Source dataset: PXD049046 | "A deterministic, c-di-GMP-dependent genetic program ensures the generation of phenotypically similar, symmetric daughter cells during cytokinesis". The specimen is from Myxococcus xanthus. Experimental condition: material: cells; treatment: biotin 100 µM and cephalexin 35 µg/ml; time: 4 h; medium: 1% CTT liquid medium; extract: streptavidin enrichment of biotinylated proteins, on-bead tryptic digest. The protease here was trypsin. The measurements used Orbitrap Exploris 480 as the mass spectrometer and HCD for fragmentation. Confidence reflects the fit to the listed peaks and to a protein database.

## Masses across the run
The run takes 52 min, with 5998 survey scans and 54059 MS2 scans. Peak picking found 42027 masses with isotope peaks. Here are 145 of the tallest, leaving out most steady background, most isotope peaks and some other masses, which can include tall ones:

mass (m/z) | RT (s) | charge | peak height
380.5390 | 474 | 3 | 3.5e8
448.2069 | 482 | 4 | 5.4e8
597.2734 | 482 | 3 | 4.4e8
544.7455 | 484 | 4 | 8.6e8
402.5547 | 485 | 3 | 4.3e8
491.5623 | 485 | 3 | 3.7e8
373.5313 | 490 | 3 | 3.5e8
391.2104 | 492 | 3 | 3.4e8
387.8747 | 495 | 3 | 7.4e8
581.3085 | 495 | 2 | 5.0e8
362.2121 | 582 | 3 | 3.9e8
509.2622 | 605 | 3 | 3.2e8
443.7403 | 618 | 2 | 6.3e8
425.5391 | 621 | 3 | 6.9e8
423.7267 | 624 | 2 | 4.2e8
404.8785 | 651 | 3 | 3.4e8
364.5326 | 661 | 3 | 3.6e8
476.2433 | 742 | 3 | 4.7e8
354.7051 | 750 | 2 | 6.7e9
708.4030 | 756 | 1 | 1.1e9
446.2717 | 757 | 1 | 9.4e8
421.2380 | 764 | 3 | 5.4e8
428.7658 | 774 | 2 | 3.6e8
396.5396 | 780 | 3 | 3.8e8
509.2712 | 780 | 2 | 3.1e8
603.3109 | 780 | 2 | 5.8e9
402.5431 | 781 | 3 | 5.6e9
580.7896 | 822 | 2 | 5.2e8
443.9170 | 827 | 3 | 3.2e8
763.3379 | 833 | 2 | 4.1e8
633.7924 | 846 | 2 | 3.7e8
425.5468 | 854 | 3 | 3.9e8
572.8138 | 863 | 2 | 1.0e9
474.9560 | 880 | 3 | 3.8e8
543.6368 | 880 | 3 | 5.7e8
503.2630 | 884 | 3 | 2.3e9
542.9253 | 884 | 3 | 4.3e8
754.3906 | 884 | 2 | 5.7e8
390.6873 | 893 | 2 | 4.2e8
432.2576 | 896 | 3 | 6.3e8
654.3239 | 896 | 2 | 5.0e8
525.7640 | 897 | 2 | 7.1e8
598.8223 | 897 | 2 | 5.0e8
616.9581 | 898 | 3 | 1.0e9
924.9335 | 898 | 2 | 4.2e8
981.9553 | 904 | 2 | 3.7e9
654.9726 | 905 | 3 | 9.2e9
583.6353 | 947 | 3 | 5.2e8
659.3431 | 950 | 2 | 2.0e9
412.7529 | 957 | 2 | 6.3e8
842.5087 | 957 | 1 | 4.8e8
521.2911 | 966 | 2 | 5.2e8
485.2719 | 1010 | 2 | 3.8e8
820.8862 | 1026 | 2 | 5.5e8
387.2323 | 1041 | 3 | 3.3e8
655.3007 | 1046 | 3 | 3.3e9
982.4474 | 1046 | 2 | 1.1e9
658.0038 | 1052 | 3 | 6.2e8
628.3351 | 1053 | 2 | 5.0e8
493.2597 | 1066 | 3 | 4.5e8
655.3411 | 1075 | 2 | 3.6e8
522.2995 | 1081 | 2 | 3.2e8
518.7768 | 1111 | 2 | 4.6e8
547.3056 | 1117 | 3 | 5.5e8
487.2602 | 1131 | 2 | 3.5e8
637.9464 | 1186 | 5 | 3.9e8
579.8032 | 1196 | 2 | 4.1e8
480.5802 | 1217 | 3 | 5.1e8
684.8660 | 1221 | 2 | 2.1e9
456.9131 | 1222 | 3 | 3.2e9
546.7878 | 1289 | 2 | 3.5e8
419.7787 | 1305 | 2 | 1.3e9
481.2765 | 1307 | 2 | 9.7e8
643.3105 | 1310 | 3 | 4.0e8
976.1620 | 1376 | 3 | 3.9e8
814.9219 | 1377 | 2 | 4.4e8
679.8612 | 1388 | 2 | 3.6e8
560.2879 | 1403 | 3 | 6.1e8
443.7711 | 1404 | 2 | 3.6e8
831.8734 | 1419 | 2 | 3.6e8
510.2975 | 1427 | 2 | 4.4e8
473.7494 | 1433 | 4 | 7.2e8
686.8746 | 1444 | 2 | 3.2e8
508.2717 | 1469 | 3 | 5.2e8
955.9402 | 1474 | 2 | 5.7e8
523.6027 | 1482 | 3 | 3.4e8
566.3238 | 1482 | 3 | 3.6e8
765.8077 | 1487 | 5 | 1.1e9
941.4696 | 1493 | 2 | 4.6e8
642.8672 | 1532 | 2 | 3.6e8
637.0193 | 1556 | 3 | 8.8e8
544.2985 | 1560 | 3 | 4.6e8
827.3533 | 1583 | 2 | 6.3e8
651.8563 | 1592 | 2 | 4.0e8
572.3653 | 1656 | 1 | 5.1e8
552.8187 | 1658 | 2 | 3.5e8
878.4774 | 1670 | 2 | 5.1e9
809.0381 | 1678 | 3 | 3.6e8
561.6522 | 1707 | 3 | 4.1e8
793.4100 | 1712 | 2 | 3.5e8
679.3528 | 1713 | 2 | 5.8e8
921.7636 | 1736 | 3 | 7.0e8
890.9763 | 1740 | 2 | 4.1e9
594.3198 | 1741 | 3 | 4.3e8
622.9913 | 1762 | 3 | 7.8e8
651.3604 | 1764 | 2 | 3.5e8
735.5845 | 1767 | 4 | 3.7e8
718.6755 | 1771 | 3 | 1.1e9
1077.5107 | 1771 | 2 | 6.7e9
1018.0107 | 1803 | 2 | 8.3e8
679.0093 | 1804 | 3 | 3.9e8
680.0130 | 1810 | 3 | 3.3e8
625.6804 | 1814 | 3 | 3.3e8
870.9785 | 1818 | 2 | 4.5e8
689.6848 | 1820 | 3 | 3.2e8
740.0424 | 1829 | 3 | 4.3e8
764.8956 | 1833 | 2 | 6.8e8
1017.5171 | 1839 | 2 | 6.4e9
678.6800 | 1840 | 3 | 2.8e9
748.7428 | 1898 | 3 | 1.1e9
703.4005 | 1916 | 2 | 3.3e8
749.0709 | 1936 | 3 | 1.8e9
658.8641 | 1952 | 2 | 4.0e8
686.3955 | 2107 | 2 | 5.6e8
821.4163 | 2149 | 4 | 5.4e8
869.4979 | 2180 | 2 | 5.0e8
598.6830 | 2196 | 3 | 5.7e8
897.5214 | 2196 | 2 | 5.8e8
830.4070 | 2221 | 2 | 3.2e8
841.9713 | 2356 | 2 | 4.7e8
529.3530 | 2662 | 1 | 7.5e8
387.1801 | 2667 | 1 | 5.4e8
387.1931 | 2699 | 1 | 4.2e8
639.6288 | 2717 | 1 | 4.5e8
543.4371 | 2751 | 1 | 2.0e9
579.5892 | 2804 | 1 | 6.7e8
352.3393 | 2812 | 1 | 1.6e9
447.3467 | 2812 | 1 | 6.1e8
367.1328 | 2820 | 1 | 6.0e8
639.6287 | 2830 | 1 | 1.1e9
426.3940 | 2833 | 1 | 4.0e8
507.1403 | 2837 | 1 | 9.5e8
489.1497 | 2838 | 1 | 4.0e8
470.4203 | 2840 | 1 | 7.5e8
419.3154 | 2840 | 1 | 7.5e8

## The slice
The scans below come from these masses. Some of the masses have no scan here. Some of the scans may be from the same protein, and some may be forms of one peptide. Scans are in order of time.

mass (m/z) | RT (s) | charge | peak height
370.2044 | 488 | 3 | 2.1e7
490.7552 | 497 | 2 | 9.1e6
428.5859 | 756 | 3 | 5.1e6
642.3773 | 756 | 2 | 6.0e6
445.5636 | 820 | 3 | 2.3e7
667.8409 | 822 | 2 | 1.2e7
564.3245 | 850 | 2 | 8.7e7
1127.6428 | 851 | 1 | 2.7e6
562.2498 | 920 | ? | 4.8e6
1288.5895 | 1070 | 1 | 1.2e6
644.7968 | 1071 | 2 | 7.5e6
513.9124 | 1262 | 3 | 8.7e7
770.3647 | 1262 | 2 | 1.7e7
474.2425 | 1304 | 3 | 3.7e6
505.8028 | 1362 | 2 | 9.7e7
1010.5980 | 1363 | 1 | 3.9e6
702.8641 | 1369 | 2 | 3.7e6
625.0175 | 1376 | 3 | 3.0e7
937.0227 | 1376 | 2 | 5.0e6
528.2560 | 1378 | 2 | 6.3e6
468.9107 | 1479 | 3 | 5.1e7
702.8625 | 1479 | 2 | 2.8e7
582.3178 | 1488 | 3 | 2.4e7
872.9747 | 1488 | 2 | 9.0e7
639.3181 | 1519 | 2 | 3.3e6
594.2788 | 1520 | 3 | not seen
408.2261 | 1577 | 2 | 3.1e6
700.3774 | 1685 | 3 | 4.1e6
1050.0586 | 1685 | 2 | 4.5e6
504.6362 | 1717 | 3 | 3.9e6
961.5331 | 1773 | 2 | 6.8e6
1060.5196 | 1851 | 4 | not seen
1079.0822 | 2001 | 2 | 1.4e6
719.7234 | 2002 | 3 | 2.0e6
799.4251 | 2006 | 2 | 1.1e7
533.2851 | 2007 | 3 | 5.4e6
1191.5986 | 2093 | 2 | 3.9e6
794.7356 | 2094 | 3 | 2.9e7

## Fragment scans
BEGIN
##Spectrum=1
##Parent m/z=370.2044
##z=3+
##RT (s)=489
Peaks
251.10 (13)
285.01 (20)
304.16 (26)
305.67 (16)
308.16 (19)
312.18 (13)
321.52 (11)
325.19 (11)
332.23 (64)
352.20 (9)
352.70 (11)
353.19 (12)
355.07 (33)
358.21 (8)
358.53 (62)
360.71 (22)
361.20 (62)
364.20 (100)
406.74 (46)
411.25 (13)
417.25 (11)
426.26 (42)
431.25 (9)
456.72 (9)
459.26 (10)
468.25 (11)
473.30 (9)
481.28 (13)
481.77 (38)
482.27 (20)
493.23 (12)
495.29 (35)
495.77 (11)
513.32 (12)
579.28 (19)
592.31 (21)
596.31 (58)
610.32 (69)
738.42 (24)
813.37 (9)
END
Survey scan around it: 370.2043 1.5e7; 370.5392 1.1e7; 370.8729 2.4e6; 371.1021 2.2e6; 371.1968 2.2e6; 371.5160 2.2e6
Plausible peptides:
#1 EQIKDYGKK [very strong, 99%]
Ions assigned:
- y5^2, 305.67
- y3, 332.23
- b3-H2O, 353.19
- y6-H2O^2, 360.71
- y6-NH3^2, 361.20
- precursor-H2O^3, 364.20
- y7-H2O^2, 417.25
- y7^2, 426.26
- b4-H2O, 481.28
- y8-NH3^2, 481.77
- y4, 495.29
- y5-H2O, 592.31
- b5-H2O, 596.31
- y5, 610.32
- y6, 738.42

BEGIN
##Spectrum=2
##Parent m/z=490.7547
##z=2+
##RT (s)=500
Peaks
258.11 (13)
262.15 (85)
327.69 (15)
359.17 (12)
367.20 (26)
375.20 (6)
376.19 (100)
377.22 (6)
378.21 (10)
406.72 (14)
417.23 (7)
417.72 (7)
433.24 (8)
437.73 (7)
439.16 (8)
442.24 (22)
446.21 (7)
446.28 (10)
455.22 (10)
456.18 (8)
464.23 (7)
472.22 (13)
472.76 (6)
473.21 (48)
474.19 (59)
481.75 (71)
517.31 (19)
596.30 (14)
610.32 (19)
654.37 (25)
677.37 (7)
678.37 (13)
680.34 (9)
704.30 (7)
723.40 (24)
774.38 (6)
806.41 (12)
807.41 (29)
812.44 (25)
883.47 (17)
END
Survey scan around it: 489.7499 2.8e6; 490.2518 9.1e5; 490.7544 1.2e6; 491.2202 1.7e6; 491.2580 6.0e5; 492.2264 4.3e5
Plausible peptides:
#1 EQIKDYGK [strong, 90%]
Ions assigned:
- b2, 258.11
- y3, 367.20
- y7-H2O^2, 417.23
- y7-NH3^2, 417.72
- precursor-H2O^2, 481.75
- b5-H2O, 596.30
- y5, 610.32
- y6, 723.40

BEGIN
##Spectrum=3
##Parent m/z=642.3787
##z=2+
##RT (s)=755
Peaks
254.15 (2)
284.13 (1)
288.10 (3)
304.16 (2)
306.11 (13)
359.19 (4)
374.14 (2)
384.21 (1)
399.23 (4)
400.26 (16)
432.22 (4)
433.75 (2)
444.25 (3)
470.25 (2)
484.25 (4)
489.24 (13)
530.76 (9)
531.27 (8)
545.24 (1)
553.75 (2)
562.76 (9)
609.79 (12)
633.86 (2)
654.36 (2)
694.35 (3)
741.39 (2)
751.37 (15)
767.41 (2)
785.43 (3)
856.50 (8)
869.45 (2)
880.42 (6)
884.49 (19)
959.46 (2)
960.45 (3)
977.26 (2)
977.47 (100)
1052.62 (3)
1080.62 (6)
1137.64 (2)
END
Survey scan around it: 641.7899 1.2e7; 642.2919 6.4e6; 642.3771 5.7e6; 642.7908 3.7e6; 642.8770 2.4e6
Plausible peptides:
#1 RTQQIASVPVGK [strong, 90%]
Ions assigned:
- b7-H2O^2, 384.21
- y4, 400.26
- b8-H2O^2, 433.75
- precursor-NH3^2, 633.86
- b7-H2O, 767.41
- b7, 785.43
- a8, 856.50
- b8, 884.49
- a10, 1052.62
- b10, 1080.62
- b11, 1137.64
Probably mixed in: SAM(ox)PEGYVQER [z=2] - y2 304.16, b3 306.11, y3 432.22, y5 694.35, y6 751.37, y7 880.42, y8 977.47

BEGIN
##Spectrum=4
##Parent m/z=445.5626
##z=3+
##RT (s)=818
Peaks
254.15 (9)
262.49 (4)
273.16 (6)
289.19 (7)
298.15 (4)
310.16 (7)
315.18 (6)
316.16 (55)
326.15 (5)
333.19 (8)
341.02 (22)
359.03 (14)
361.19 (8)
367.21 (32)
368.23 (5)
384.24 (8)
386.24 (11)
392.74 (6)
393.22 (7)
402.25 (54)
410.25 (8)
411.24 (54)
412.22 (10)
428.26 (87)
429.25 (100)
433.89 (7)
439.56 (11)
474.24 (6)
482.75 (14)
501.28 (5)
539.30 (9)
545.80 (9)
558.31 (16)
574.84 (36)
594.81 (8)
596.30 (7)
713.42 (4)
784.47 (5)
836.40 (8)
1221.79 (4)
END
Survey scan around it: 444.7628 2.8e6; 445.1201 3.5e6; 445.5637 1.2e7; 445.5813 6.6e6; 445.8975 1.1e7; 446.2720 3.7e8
Plausible peptides:
#1 EQIKDYGK(bio)K [very weak, 35%]
#2 EQIKDYGKK(bio) [very weak, 5%]
Ions assigned for the first candidate:
- y4^2, 361.19
- precursor-H2O^3, 439.56
- y6-NH3^2, 474.24
- y6^2, 482.75
- y2, 501.28
- y7^2, 539.30
- y3, 558.31
- y8-NH3^2, 594.81
- b5-H2O, 596.30
- y5, 836.40

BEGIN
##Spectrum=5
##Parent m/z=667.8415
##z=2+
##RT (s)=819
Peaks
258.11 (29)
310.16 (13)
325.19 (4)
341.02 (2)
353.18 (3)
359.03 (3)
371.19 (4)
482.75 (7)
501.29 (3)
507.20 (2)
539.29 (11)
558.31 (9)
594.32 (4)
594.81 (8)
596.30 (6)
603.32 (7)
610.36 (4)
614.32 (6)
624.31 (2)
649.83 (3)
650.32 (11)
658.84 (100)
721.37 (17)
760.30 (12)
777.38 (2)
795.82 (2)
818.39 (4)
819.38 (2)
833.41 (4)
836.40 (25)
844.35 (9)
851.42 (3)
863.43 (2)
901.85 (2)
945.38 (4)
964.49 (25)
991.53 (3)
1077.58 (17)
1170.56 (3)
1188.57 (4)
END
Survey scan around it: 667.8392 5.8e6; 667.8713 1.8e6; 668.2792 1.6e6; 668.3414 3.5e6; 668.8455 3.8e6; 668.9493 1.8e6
Relative to scan 1, this peptide measures about 226.08 Da heavier. Moved by the same mass, divided by the ion's charge: that scan's y3 to 558.31, y4 to 721.37, y5 to 836.40, y6 to 964.49, y7^2 to 539.29.
Plausible peptides:
#1 EQIKDYGK(bio)K [strong, 90%]
Ions assigned:
- b2, 258.11
- b3-H2O, 353.18
- b3, 371.19
- y6^2, 482.75
- y2, 501.29
- y7^2, 539.29
- y3, 558.31
- y8-H2O^2, 594.32
- y8-NH3^2, 594.81
- b5-H2O, 596.30
- y8^2, 603.32
- b5, 614.32
- precursor-H2O^2, 658.84
- y4, 721.37
- b6, 777.38
- y5-H2O, 818.39
- y5-NH3, 819.38
- y5, 836.40
- y6, 964.49
- y7, 1077.58
- b8-H2O, 1170.56
- b8, 1188.57

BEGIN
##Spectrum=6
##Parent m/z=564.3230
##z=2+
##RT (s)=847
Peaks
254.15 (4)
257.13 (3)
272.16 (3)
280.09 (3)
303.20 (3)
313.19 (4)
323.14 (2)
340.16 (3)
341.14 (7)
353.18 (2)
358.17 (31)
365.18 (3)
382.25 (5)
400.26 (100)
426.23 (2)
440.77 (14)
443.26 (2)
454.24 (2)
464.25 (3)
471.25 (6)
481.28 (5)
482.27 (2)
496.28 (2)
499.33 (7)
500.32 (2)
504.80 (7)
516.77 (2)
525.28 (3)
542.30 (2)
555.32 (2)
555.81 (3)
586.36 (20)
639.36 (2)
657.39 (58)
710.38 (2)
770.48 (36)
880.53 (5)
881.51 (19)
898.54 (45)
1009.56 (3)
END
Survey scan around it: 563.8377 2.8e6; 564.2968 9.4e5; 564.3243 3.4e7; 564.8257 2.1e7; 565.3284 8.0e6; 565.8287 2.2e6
Plausible peptides:
#1 TQQIASVPVGK [very strong, 99%]
Ions assigned:
- internal PVG, 254.15
- internal QQ, 257.13
- internal IAS, 272.16
- y3, 303.20
- internal QIA, 313.19
- b3-H2O, 340.16
- b3-NH3, 341.14
- b3, 358.17
- y4, 400.26
- y9-H2O^2, 440.77
- a4, 443.26
- b4, 471.25
- y5, 499.33
- y10-H2O^2, 504.80
- b5, 542.30
- precursor-H2O^2, 555.32
- precursor-NH3^2, 555.81
- y6, 586.36
- y7, 657.39
- y8, 770.48
- y9-H2O, 880.53
- y9-NH3, 881.51
- y9, 898.54
- y10-NH3, 1009.56

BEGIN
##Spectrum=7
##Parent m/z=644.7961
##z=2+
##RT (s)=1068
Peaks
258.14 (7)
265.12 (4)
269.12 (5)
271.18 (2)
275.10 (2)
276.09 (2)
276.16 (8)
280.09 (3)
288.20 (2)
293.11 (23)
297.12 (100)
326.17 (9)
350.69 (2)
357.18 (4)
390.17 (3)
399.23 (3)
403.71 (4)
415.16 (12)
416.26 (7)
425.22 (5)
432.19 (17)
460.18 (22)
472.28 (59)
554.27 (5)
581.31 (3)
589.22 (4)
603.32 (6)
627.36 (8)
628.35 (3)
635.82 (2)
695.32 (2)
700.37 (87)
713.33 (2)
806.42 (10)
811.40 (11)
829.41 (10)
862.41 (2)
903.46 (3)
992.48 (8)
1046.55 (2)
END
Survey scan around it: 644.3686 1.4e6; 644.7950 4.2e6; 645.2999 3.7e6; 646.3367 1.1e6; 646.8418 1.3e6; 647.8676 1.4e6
Plausible peptides:
#1 (pyro)-QGQYEPMPVEK [very strong, 99%]
Ions assigned:
- y2-H2O, 258.14
- internal YE-CO, 265.12
- a3, 269.12
- internal YE-H2O, 275.10
- y2, 276.16
- b3-NH3, 280.09
- internal YE, 293.11
- b3, 297.12
- internal PVE, 326.17
- y6^2, 350.69
- internal YEP, 390.17
- internal PMPV, 425.22
- a4, 432.19
- b4, 460.18
- y4, 472.28
- internal PMPVE, 554.27
- b5, 589.22
- y5, 603.32
- y6, 700.37
- y7-H2O, 811.40
- y7, 829.41
- y8, 992.48

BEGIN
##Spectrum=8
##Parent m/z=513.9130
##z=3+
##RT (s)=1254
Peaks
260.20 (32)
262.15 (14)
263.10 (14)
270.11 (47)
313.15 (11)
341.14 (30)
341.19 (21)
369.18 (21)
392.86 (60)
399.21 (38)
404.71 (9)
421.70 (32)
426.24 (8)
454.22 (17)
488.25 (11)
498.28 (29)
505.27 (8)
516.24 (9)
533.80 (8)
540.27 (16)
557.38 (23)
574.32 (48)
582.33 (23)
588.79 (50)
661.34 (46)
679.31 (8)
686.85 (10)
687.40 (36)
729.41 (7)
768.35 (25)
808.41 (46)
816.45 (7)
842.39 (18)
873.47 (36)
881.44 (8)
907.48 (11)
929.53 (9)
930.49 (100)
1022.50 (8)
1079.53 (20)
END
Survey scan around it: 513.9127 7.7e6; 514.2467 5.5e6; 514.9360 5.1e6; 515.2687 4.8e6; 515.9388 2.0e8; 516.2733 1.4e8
Plausible peptides:
#1 EAYPGDVFYVHSR [very strong, 99%]
Ions assigned:
- y2, 262.15
- internal PGD, 270.11
- internal PGDV, 369.18
- y10^3, 392.86
- y3, 399.21
- y6^2, 404.71
- y4, 498.28
- internal PGDVF, 516.24
- y9^2, 540.27
- y10^2, 588.79
- y5, 661.34
- internal PGDVFY, 679.31
- y6, 808.41
- y7, 907.48
- y8, 1022.50
- y9, 1079.53

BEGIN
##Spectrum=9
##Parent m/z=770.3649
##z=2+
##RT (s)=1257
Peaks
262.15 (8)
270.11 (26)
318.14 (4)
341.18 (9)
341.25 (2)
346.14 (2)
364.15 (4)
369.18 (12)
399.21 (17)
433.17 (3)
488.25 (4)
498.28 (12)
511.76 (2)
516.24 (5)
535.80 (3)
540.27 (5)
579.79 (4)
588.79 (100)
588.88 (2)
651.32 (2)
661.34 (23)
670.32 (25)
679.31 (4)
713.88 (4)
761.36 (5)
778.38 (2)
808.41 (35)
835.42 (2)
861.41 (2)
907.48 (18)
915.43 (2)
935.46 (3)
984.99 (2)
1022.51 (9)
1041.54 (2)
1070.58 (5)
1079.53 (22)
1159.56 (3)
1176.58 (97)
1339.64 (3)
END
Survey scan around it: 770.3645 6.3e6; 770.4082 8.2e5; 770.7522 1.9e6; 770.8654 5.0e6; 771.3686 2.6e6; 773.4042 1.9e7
Same neutral mass as scan 8, in a different charge state and at about the same time. Shared peaks include scan 8's y4, y5, y6, y7, y8, y9, y9^2 and y10^2.
Plausible peptides:
#1 EAYPGDVFYVHSR [very strong, 99%]
Ions assigned:
- y2, 262.15
- internal PGD, 270.11
- internal YPG, 318.14
- b3-H2O, 346.14
- b3, 364.15
- internal PGDV, 369.18
- y3, 399.21
- internal YPGD, 433.17
- y4, 498.28
- y8^2, 511.76
- internal PGDVF, 516.24
- y9^2, 540.27
- y10-H2O^2, 579.79
- y10^2, 588.79
- y5, 661.34
- y11^2, 670.32
- internal PGDVFY, 679.31
- precursor-H2O^2, 761.36
- y6, 808.41
- y7, 907.48
- y8, 1022.51
- y9, 1079.53
- y10-NH3, 1159.56
- y10, 1176.58
- y11, 1339.64

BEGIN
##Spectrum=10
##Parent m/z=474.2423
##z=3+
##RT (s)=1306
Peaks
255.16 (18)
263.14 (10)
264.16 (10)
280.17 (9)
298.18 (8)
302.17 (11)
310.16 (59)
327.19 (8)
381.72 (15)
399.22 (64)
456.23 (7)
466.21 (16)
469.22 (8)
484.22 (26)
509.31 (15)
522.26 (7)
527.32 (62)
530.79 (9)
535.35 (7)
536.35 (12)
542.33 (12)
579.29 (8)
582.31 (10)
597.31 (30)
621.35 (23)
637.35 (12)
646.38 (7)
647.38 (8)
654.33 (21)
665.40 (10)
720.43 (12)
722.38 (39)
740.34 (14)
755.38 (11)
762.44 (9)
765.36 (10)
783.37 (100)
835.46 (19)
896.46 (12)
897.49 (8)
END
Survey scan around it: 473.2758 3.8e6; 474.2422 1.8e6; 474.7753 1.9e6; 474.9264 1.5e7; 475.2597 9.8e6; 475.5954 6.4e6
Plausible peptides:
#1 M(ox)HALIVYDDLSK [strong, 90%]
Ions assigned:
- b4, 469.22
- b5, 582.31
- y11^2, 637.35
- y6, 740.34

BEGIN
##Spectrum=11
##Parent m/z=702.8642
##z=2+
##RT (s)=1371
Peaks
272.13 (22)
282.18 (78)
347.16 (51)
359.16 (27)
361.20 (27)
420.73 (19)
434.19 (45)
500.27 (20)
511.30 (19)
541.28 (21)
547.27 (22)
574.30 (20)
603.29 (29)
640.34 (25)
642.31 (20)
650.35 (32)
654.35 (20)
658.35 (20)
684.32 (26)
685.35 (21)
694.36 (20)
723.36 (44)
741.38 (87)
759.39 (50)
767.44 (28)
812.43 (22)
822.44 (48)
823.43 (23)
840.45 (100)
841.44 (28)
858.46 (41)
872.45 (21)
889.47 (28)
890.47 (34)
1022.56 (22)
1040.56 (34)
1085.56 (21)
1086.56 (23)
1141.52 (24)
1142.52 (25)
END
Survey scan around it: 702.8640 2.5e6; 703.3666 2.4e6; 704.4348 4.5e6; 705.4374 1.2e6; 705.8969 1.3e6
Plausible peptides:
#1 VTVAETGTVLSVGDG [strong, 90%]
Ions assigned:
- internal VGD, 272.13
- b3-H2O, 282.18
- y4, 347.16
- internal AETG, 359.16
- y5, 434.19
- b5, 500.27
- y6, 547.27
- b7, 658.35
- precursor-NH3^2, 694.36
- b8-H2O, 741.38
- b8, 759.39
- b9-H2O, 840.45
- b9, 858.46
- b11-H2O, 1040.56

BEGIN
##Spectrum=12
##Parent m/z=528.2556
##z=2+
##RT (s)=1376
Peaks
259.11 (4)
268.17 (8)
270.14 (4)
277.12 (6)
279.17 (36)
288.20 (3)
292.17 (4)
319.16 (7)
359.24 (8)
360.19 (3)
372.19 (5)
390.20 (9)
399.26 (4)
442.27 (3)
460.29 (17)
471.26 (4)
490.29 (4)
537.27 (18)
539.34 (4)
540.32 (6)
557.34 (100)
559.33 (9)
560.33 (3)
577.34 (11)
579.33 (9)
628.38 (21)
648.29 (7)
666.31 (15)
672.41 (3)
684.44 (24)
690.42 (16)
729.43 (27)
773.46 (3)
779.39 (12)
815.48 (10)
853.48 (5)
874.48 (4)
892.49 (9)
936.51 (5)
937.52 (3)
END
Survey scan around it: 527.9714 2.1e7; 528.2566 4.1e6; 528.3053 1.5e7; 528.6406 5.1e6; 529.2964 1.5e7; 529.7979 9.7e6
Plausible peptides:
#1 EFLEFADGK [very strong, 99%]
Ions assigned:
- b2-H2O, 259.11
- b2, 277.12
- y3, 319.16
- b3-H2O, 372.19
- b3, 390.20
- y5, 537.27
- b5, 666.31
- y7, 779.39
Probably mixed in: YKATILYTAPTAIR [z=3] - y2 288.20, b2 292.17, y3 359.24, y4 460.29, y5 557.34, b5 577.34, y6 628.38, b6 690.42, y7 729.43, b7 853.48, y8 892.49

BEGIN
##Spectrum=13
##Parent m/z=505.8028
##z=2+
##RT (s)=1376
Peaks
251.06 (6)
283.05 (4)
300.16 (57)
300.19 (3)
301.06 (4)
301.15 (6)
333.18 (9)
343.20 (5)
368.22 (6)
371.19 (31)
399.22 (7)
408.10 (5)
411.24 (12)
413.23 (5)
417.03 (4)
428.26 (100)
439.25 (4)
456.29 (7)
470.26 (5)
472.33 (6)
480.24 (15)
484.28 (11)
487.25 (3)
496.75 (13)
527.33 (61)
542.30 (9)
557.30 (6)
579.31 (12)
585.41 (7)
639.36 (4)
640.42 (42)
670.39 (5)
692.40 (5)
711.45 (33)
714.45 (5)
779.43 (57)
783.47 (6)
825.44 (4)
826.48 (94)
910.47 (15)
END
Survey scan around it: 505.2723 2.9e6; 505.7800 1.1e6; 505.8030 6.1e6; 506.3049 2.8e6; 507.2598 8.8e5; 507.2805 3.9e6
Plausible peptides:
#1 ALDALVPVGR [very strong, 99%]
Ions assigned:
- b3, 300.16
- b4, 371.19
- internal DALV, 399.22
- y4-NH3, 411.24
- y4, 428.26
- b5, 484.28
- y5, 527.33
- y6, 640.42
- y7, 711.45
- y8, 826.48
Probably mixed in: VMSIVFGEK [z=2] - y3 333.18, y4 480.24, y5 579.31, y6 692.40, y7 779.43, y8 910.47

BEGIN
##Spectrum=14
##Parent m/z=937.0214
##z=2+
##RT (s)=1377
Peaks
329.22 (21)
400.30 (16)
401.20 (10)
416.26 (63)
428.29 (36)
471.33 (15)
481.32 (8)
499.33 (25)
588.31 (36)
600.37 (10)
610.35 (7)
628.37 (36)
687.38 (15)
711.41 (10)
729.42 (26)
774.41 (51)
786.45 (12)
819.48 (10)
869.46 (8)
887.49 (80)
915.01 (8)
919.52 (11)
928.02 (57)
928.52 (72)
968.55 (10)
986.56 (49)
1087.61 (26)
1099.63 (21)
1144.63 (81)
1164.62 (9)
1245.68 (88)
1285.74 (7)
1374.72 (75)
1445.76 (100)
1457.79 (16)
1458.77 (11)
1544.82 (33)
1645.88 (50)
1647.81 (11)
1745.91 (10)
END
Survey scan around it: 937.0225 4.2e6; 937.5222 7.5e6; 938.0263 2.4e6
Plausible peptides:
#1 KVTVAETGTVLSVGDGIAR [very strong, 99%]
Ions assigned:
- b3, 329.22
- internal TVAE, 401.20
- y4, 416.26
- b4, 428.29
- a5, 471.33
- b5-H2O, 481.32
- b5, 499.33
- y6, 588.31
- a6, 600.37
- b6-H2O, 610.35
- b6, 628.37
- y7, 687.38
- b7-H2O, 711.41
- b7, 729.42
- y8, 774.41
- b8, 786.45
- b9-H2O, 869.46
- b9, 887.49
- precursor-H2O^2, 928.02
- precursor-NH3^2, 928.52
- b10-H2O, 968.55
- b10, 986.56
- y11, 1087.61
- b11, 1099.63
- y12, 1144.63
- y13, 1245.68
- b13, 1285.74
- y14, 1374.72
- y15, 1445.76
- b15, 1457.79
- y16, 1544.82
- y17, 1645.88

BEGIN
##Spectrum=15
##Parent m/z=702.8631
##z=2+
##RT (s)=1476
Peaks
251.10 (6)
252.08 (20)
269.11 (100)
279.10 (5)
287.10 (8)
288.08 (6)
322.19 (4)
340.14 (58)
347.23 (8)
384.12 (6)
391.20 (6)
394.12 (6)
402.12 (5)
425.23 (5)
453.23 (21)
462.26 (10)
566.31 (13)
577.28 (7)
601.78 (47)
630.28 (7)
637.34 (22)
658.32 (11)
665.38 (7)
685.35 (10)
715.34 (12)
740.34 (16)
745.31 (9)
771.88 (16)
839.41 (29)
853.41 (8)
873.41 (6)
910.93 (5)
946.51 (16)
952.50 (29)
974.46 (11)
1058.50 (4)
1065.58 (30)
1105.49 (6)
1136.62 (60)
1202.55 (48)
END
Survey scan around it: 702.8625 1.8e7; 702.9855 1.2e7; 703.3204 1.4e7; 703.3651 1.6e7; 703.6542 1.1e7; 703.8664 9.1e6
Compared with scan 10, the neutral mass is about 15.99 Da lighter. Shared peaks include scan 10's y6 and y11^2. Shifted by that mass: scan 10's b4 to 453.23, b5 to 566.31.
Plausible peptides:
#1 MHALIVYDDLSK [very strong, 99%]
Ions assigned:
- internal YD-CO, 251.10
- b2, 269.11
- internal YD, 279.10
- internal HAL, 322.19
- b3, 340.14
- y3, 347.23
- internal YDD, 394.12
- a4, 425.23
- b4, 453.23
- y4, 462.26
- b5, 566.31
- y5, 577.28
- y11^2, 637.34
- b6, 665.38
- y6, 740.34
- y7, 839.41
- y8, 952.50
- b9, 1058.50
- y9, 1065.58
- y10, 1136.62
Probably mixed in: GGGDDYLNLPMTKDEYYR [z=3] - b4 287.10, b5 402.12, y4 630.28, y5 745.31, y6 873.41, y7 974.46, y8 1105.49, y9 1202.55

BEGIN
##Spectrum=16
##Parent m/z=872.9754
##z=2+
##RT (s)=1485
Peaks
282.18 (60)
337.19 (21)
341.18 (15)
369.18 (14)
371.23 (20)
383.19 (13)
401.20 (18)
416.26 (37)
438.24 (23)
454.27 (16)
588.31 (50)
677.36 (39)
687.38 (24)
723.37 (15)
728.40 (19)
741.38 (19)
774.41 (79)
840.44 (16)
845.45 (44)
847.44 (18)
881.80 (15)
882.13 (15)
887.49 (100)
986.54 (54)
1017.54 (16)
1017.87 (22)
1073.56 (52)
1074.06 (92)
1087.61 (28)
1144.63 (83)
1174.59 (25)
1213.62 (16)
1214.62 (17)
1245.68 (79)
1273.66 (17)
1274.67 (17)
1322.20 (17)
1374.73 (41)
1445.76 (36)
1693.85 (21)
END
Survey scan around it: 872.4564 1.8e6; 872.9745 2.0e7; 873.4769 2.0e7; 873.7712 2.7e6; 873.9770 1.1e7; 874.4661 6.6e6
Against scan 14, the neutral mass is about 128.09 Da lighter. Recurring here: scan 14's y6, y7, y8, y11, y12, y13, y14 and y15. Moved by the same mass: scan 14's b5 to 371.23 (b4 here).
Plausible peptides:
#1 VTVAETGTVLSVGDGIAR [very strong, 99%]
Ions assigned:
- b3-H2O, 282.18
- b4, 371.23
- internal TVAE, 401.20
- y4, 416.26
- y6, 588.31
- y7, 687.38
- b8-H2O, 741.38
- y8, 774.41
- b9-H2O, 840.44
- y9, 887.49
- y11, 1087.61
- y12, 1144.63
- y13, 1245.68
- y14, 1374.73
- y15, 1445.76

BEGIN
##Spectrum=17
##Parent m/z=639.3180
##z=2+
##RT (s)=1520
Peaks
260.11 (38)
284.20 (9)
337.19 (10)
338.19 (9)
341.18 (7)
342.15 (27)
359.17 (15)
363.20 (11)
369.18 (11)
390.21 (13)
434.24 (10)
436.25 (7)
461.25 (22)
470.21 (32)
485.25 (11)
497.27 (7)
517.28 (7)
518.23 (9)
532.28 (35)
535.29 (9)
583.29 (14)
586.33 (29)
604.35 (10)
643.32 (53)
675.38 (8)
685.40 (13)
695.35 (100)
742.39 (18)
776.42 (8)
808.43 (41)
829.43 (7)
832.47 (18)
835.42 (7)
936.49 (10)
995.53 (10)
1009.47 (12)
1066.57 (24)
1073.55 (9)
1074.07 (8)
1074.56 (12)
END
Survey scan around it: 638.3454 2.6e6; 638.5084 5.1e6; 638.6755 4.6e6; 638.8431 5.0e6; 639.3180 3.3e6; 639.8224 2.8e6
Plausible peptides:
#1 (pyro)-QVMQIYAATNR [very strong, 99%]
Ions assigned:
- internal MQ, 260.11
- b3, 342.15
- internal VMQ, 359.17
- y3, 390.21
- y4, 461.25
- b4, 470.21
- y5, 532.28
- b5, 583.29
- y6, 695.35
- y7, 808.43
- y8, 936.49
Probably mixed in: VAAPPPAATPAAPAPAAEKPVEKPGHQVTSPFVGTFYR [z=6] - b5 436.25, y3 485.25, b7 604.35, y5 643.32, b8 675.38, y6 742.39

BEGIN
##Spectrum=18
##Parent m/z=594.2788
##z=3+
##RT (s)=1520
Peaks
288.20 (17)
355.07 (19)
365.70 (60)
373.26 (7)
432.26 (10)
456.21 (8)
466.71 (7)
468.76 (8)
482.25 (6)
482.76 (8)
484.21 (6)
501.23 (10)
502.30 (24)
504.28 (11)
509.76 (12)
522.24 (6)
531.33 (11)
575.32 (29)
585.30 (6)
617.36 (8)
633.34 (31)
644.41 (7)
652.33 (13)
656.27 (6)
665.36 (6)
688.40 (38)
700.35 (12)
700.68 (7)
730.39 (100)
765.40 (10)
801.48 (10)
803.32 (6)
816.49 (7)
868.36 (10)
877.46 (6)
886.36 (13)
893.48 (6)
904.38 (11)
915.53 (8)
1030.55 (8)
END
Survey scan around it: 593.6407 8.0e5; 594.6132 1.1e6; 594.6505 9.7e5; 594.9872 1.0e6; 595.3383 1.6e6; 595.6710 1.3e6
Plausible peptides:
#1 EWDKDETFPMEVVR [strong, 90%]
Ions assigned:
- y6^2, 365.70
- y3, 373.26
- y4, 502.30
- y5, 633.34
- b5-H2O, 656.27
- y6, 730.39
- b6, 803.32
- y7, 877.46
- b7-H2O, 886.36
- b7, 904.38
Probably mixed in: SADNLIASLER [z=2] - b5 501.23, y4 504.28, y5 575.32, y6 688.40, y7 801.48, y8 915.53, y9 1030.55

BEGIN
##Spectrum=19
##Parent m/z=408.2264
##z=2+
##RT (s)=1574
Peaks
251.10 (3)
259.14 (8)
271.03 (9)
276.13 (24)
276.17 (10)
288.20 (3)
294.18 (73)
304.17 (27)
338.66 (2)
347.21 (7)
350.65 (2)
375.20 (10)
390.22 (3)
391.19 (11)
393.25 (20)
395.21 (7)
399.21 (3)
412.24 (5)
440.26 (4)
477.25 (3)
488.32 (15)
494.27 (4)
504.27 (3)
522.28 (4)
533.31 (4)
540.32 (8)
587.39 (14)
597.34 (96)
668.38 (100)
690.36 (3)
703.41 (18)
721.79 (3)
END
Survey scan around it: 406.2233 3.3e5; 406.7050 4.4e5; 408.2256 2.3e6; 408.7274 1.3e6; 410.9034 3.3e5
Plausible peptides:
#1 FAGFVFK [very strong, 99%]
Ions assigned:
- b3, 276.13
- y2-H2O, 276.17
- y2, 294.18
- internal GFV, 304.17
- internal AGFV, 375.20
- y3, 393.25
- a5, 494.27
- b5-H2O, 504.27
- b5, 522.28
- y4, 540.32
- y5, 597.34
- y6, 668.38

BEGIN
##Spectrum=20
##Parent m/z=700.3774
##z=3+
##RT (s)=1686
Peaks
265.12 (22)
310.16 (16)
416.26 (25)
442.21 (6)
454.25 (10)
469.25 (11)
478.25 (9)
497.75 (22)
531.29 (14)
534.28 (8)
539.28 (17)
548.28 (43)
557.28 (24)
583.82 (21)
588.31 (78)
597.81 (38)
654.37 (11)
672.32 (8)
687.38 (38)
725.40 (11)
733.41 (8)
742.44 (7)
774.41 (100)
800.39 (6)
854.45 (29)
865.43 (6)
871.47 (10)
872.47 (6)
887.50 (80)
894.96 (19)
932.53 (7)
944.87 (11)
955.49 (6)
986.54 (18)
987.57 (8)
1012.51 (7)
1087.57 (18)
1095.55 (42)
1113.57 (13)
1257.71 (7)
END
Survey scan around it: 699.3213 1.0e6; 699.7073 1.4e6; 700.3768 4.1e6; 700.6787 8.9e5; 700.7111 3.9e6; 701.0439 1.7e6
Relative to scan 14, this peptide measures about 226.08 Da heavier. Shared peaks include scan 14's y4, y6, y7 and y8. Shifted by that mass: scan 14's b4 to 654.37, b5 to 725.40, b6 to 854.45, b7 to 955.49, b8 to 1012.51.
Plausible peptides:
#1 K(bio)VTVAETGTVLSVGDGIAR [strong, 85%]
Ions assigned:
- y4, 416.26
- b2, 454.25
- b7-H2O^2, 469.25
- b7^2, 478.25
- b8-H2O^2, 497.75
- y5, 531.29
- b9-H2O^2, 548.28
- b9^2, 557.28
- y6, 588.31
- b10-H2O^2, 597.81
- b4, 654.37
- y7, 687.38
- b5, 725.40
- y8, 774.41
- b6, 854.45
- y9, 887.50
- b7, 955.49
- b8, 1012.51
- b9-H2O, 1095.55
- b9, 1113.57

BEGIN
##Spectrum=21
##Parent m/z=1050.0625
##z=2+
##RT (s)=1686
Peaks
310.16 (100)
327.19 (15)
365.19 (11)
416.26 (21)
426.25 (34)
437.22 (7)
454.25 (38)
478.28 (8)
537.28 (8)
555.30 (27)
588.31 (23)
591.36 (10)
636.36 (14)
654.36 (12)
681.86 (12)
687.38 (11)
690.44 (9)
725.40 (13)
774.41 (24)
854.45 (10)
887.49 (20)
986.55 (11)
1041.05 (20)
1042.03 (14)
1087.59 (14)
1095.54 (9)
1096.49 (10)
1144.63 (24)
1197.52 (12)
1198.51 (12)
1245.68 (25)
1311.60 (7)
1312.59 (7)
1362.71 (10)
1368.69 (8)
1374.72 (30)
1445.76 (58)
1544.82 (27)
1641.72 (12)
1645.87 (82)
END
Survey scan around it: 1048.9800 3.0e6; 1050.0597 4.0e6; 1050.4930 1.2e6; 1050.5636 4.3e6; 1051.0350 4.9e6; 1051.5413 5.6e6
Same neutral mass as scan 20, at another charge and at about the same time. Recurring here: that scan's b4, b5, b6, y4, y6, y7, y8 and y9.
Plausible peptides:
#1 K(bio)VTVAETGTVLSVGDGIAR [strong, 90%]
Ions assigned:
- a1, 327.19
- y4, 416.26
- a2, 426.25
- b2-NH3, 437.22
- b2, 454.25
- b3-H2O, 537.28
- b3, 555.30
- y6, 588.31
- b4-H2O, 636.36
- b4, 654.36
- y7, 687.38
- b5, 725.40
- y8, 774.41
- b6, 854.45
- y9, 887.49
- b9-H2O, 1095.54
- y12, 1144.63
- y13, 1245.68
- y14, 1374.72
- y15, 1445.76
- y16, 1544.82
- y17, 1645.87

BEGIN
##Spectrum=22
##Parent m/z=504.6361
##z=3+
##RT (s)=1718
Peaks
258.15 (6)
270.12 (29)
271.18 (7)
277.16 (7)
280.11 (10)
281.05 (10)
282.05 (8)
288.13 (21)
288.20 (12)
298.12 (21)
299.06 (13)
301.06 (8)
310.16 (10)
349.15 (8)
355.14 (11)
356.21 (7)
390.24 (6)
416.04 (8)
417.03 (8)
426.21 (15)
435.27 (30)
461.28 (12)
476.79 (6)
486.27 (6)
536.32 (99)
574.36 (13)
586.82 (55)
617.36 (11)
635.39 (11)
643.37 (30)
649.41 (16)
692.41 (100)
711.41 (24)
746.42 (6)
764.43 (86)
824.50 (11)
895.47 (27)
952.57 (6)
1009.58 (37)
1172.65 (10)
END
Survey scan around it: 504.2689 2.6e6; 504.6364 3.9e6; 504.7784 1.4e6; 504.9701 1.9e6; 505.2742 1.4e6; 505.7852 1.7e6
Plausible peptides:
#1 LLLYGGAIHLAGSVK [very strong, 99%]
Ions assigned:
- internal YGGA, 349.15
- y7^2, 356.21
- y4, 390.24
- y5, 461.28
- y10^2, 476.79
- y6, 574.36
- y12^2, 586.82
- b6, 617.36
- y13^2, 643.37
- y7, 711.41
- y8, 824.50
- y10, 952.57
- y11, 1009.58
- y12, 1172.65
Probably mixed in: EWGVTFLR [z=2] - y2 288.20, y3 435.27, y4 536.32, y5 635.39, y6 692.41

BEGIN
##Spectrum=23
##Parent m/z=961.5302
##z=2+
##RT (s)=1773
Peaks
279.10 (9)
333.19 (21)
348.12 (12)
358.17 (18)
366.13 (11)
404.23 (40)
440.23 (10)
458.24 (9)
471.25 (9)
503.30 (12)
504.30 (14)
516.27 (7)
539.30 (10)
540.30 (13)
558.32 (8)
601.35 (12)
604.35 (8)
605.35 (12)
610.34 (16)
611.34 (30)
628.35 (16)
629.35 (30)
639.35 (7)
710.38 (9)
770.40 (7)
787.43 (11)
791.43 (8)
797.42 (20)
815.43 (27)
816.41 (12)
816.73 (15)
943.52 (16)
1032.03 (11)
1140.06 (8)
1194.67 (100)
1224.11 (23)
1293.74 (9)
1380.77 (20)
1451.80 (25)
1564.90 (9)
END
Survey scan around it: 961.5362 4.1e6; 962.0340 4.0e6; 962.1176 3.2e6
Plausible peptides:
#1 TQQIASVPVGK(bio)ELLGR [very weak, 35%]
Ions assigned:
- b3, 358.17
- b4, 471.25
- y8-H2O^2, 540.30
- b7-H2O, 710.38
- y9, 1194.67
- y10, 1293.74
- y11, 1380.77
- y12, 1451.80
- y13, 1564.90

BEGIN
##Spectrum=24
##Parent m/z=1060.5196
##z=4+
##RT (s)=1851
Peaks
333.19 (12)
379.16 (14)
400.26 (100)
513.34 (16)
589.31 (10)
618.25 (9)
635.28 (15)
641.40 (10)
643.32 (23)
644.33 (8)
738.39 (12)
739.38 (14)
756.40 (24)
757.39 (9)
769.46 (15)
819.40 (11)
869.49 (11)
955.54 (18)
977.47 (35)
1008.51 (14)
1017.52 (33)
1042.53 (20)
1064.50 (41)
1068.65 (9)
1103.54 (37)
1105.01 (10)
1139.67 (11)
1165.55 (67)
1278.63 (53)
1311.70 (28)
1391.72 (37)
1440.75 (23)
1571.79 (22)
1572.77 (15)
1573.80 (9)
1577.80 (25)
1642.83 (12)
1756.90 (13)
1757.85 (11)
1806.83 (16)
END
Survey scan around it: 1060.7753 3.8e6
Plausible peptides: not identified

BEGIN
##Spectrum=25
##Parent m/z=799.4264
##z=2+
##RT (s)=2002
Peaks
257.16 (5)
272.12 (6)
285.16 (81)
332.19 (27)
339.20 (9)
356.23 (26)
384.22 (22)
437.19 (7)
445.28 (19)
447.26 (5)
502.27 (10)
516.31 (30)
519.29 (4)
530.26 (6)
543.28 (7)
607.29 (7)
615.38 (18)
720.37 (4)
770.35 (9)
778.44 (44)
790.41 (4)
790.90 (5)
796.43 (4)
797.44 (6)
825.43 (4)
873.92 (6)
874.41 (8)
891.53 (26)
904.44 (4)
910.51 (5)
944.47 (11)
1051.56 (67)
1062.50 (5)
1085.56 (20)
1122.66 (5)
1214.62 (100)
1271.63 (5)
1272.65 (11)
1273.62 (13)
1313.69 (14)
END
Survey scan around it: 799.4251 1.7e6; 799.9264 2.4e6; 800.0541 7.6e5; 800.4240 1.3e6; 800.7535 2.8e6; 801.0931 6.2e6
Plausible peptides:
#1 GLNVYC(cam)IYVAIGQK [very strong, 99%]
Ions assigned:
- a3, 257.16
- b3, 285.16
- y3, 332.19
- a4, 356.23
- b4, 384.22
- internal YC(cam)I, 437.19
- y4, 445.28
- internal IYVA, 447.26
- y5, 516.31
- b5-NH3, 530.26
- y6, 615.38
- y7, 778.44
- precursor-H2O^2, 790.41
- precursor-NH3^2, 790.90
- y8, 891.53
- y9, 1051.56
- y10, 1214.62
- y11, 1313.69

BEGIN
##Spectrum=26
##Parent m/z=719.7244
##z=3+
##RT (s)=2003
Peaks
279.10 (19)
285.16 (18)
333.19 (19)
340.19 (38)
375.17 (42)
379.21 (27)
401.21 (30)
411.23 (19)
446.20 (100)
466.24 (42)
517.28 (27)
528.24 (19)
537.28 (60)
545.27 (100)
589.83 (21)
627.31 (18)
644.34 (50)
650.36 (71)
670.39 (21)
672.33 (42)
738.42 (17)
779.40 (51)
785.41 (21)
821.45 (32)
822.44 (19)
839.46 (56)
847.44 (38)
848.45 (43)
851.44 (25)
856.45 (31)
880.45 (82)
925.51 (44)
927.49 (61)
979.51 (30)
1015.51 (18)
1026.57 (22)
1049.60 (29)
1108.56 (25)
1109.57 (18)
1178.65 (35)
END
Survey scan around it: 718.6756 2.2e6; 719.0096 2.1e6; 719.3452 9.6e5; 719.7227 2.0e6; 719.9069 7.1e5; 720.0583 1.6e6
Plausible peptides:
#1 VPAIQTQTPIEVTEIASGFR [very strong, 99%]
Ions assigned:
- internal PIE, 340.19
- y3, 379.21
- y4, 466.24
- y5, 537.28
- y6, 650.36
- b7, 738.42
- y7, 779.40
- b8-H2O, 821.45
- b8-NH3, 822.44
- b8, 839.46
- y8, 880.45
- y9, 979.51
- b10, 1049.60
- y10, 1108.56
- b11, 1178.65
Probably mixed in: VLSLVAALGVDPER [z=2] - y3 401.21, y6 672.33, y7 785.41, y8 856.45, y9 927.49

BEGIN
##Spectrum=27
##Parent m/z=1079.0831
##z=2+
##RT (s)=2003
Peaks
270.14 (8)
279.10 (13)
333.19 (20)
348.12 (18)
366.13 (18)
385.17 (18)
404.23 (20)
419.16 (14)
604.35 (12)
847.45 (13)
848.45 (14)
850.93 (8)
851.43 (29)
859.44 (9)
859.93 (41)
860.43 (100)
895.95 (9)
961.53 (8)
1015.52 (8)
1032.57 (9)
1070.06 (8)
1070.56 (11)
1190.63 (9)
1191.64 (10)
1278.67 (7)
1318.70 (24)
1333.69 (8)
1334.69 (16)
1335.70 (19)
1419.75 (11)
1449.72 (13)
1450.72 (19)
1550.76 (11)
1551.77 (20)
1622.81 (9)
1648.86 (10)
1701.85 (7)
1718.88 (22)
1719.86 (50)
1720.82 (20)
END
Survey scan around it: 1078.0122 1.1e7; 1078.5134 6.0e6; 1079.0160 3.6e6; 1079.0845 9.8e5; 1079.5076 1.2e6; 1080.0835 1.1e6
Plausible peptides:
#1 VPAIQTQTPIEVTEIASGFR [weak, 60%]
Ions assigned:
- b10-NH3, 1032.57
- precursor-H2O^2, 1070.06
- precursor-NH3^2, 1070.56
- y12, 1318.70
- y13, 1419.75
- y15, 1648.86
Probably mixed in: YDSAPATDGSGTALGWTVAWK [z=2] - b2 279.10, y2 333.19, b3 366.13, y3 404.23, y5 604.35, y7 847.45, y13 1333.69

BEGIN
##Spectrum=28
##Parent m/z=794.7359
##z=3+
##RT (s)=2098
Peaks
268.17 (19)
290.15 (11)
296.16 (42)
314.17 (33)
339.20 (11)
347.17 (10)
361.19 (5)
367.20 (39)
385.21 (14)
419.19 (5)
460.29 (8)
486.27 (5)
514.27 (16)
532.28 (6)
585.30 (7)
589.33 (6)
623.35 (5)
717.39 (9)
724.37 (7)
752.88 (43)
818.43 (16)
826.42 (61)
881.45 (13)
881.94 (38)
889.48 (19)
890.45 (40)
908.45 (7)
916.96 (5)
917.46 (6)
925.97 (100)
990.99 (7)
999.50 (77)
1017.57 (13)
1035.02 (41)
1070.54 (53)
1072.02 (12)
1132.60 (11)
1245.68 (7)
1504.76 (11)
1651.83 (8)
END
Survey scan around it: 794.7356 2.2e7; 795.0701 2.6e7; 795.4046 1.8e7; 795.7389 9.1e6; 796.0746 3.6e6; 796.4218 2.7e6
Plausible peptides:
#1 ELAAFAQFGSDLDKATQETLAR [very strong, 99%]
Ions assigned:
- internal AAF, 290.15
- b3-H2O, 296.16
- b3, 314.17
- internal FAQ, 347.17
- internal AAFA, 361.19
- b4-H2O, 367.20
- b4, 385.21
- y4, 460.29
- b5-H2O, 514.27
- b5, 532.28
- b6-H2O, 585.30
- y5, 589.33
- y11^2, 623.35
- y6, 717.39
- y13^2, 724.37
- y14^2, 752.88
- y7, 818.43
- y15^2, 826.42
- y16-H2O^2, 881.45
- y16-NH3^2, 881.94
- y8, 889.48
- y16^2, 890.45
- y17-H2O^2, 916.96
- b9-H2O, 917.46
- y17^2, 925.97
- y18-NH3^2, 990.99
- y18^2, 999.50
- y9, 1017.57
- y19^2, 1035.02
- y20^2, 1070.54
- y10, 1132.60
- y11, 1245.68
- y14, 1504.76
- y15, 1651.83

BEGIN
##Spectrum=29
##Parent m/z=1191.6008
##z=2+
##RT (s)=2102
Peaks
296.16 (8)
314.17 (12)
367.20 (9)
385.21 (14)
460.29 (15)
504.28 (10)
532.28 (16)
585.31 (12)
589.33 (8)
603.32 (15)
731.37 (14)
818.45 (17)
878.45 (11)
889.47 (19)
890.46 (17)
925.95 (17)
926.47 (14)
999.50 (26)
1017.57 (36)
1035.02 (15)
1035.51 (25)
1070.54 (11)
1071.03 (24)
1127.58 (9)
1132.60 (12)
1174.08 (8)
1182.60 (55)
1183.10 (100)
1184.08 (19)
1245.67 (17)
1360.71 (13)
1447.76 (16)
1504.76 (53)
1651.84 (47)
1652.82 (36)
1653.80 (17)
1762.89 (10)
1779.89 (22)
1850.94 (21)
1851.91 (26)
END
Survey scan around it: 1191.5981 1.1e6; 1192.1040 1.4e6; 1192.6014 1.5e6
The same neutral mass as scan 28, in a different charge state and at about the same time. Recurring here: scan 28's y11, y14, y15, y16^2, y17^2, y18^2, y19^2 and y20^2.
Plausible peptides:
#1 ELAAFAQFGSDLDKATQETLAR [very strong, 99%]
Ions assigned:
- b3-H2O, 296.16
- b3, 314.17
- b4-H2O, 367.20
- b4, 385.21
- y4, 460.29
- a5, 504.28
- b5, 532.28
- b6-H2O, 585.31
- y5, 589.33
- b6, 603.32
- b7, 731.37
- y7, 818.45
- b8, 878.45
- y8, 889.47
- y16^2, 890.46
- y17^2, 925.95
- y18^2, 999.50
- y9, 1017.57
- y19^2, 1035.02
- y20^2, 1070.54
- y20^2+i, 1071.03
- y10, 1132.60
- precursor-H2O^2, 1182.60
- precursor-NH3^2, 1183.10
- y11, 1245.67
- y12, 1360.71
- y13, 1447.76
- y14, 1504.76
- y15, 1651.84
- y16-NH3, 1762.89
- y16, 1779.89
- y17, 1850.94

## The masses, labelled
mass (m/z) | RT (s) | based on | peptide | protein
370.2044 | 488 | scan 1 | EQIKDYGKK | atpA
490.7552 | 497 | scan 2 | EQIKDYGK | atpA
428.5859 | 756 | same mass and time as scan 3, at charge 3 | RTQQIASVPVGK | atpA
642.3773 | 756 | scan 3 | RTQQIASVPVGK | atpA
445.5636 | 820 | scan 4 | EQIKDYGK(bio)K (only a guess) | atpA, if the peptide is right
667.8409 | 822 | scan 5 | EQIKDYGK(bio)K | atpA
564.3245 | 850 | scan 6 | TQQIASVPVGK | atpA
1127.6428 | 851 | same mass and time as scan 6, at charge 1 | TQQIASVPVGK | atpA
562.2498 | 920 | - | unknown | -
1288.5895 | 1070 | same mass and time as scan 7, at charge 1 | (pyro)-QGQYEPMPVEK | atpA
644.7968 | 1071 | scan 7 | (pyro)-QGQYEPMPVEK | atpA
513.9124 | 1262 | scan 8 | EAYPGDVFYVHSR | atpA
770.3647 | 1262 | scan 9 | EAYPGDVFYVHSR | atpA
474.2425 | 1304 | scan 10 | M(ox)HALIVYDDLSK | atpA
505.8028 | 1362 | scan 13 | ALDALVPVGR | atpA
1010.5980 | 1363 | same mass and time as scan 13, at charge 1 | ALDALVPVGR | atpA
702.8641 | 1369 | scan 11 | VTVAETGTVLSVGDG | atpA
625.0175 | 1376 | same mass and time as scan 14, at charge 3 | KVTVAETGTVLSVGDGIAR | atpA
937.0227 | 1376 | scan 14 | KVTVAETGTVLSVGDGIAR | atpA
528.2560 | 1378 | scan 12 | EFLEFADGK | atpA
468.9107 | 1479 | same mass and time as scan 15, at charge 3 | MHALIVYDDLSK | atpA
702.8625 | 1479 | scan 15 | MHALIVYDDLSK | atpA
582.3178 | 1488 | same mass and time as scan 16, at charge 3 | VTVAETGTVLSVGDGIAR | atpA
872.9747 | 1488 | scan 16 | VTVAETGTVLSVGDGIAR | atpA
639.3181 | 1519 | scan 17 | (pyro)-QVMQIYAATNR | atpA
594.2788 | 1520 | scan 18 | EWDKDETFPMEVVR | acdA
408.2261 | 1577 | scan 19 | FAGFVFK | prfC
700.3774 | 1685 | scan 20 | K(bio)VTVAETGTVLSVGDGIAR | atpA
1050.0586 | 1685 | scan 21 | K(bio)VTVAETGTVLSVGDGIAR | atpA
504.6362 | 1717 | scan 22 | LLLYGGAIHLAGSVK | prfC
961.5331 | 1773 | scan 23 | TQQIASVPVGK(bio)ELLGR (only a guess) | atpA, if the peptide is right
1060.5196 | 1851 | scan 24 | unknown | -
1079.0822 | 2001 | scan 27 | VPAIQTQTPIEVTEIASGFR (uncertain) | Lipoprotein (Q1DAB2), if the peptide is right
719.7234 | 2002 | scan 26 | VPAIQTQTPIEVTEIASGFR | Lipoprotein (Q1DAB2)
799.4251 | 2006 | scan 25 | GLNVYC(cam)IYVAIGQK | atpA
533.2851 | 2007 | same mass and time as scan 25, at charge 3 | GLNVYC(cam)IYVAIGQK | atpA
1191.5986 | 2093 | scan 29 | ELAAFAQFGSDLDKATQETLAR | atpA
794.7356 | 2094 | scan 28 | ELAAFAQFGSDLDKATQETLAR | atpA

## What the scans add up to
- Scans 1, 2, 3, 5, 6, 7, 8, 9, 10, 11, 12, 13, 14, 15, 16, 17, 20, 21, 25, 28 and 29: 15 peptides of ATP synthase subunit alpha (atpA, Q07405). These scans cover residues 14-40, 90-101, 152-161, 188-201, 254-265, 284-296, 391-412, 422-443 and 466-474 of its 515 residues. Scans 4 and 23 may belong here too.
- Scans 19 and 22: 2 peptides of Peptide chain release factor 3 (prfC, Q1CZP6). These scans cover residues 32-46 and 296-302 of its 541 residues.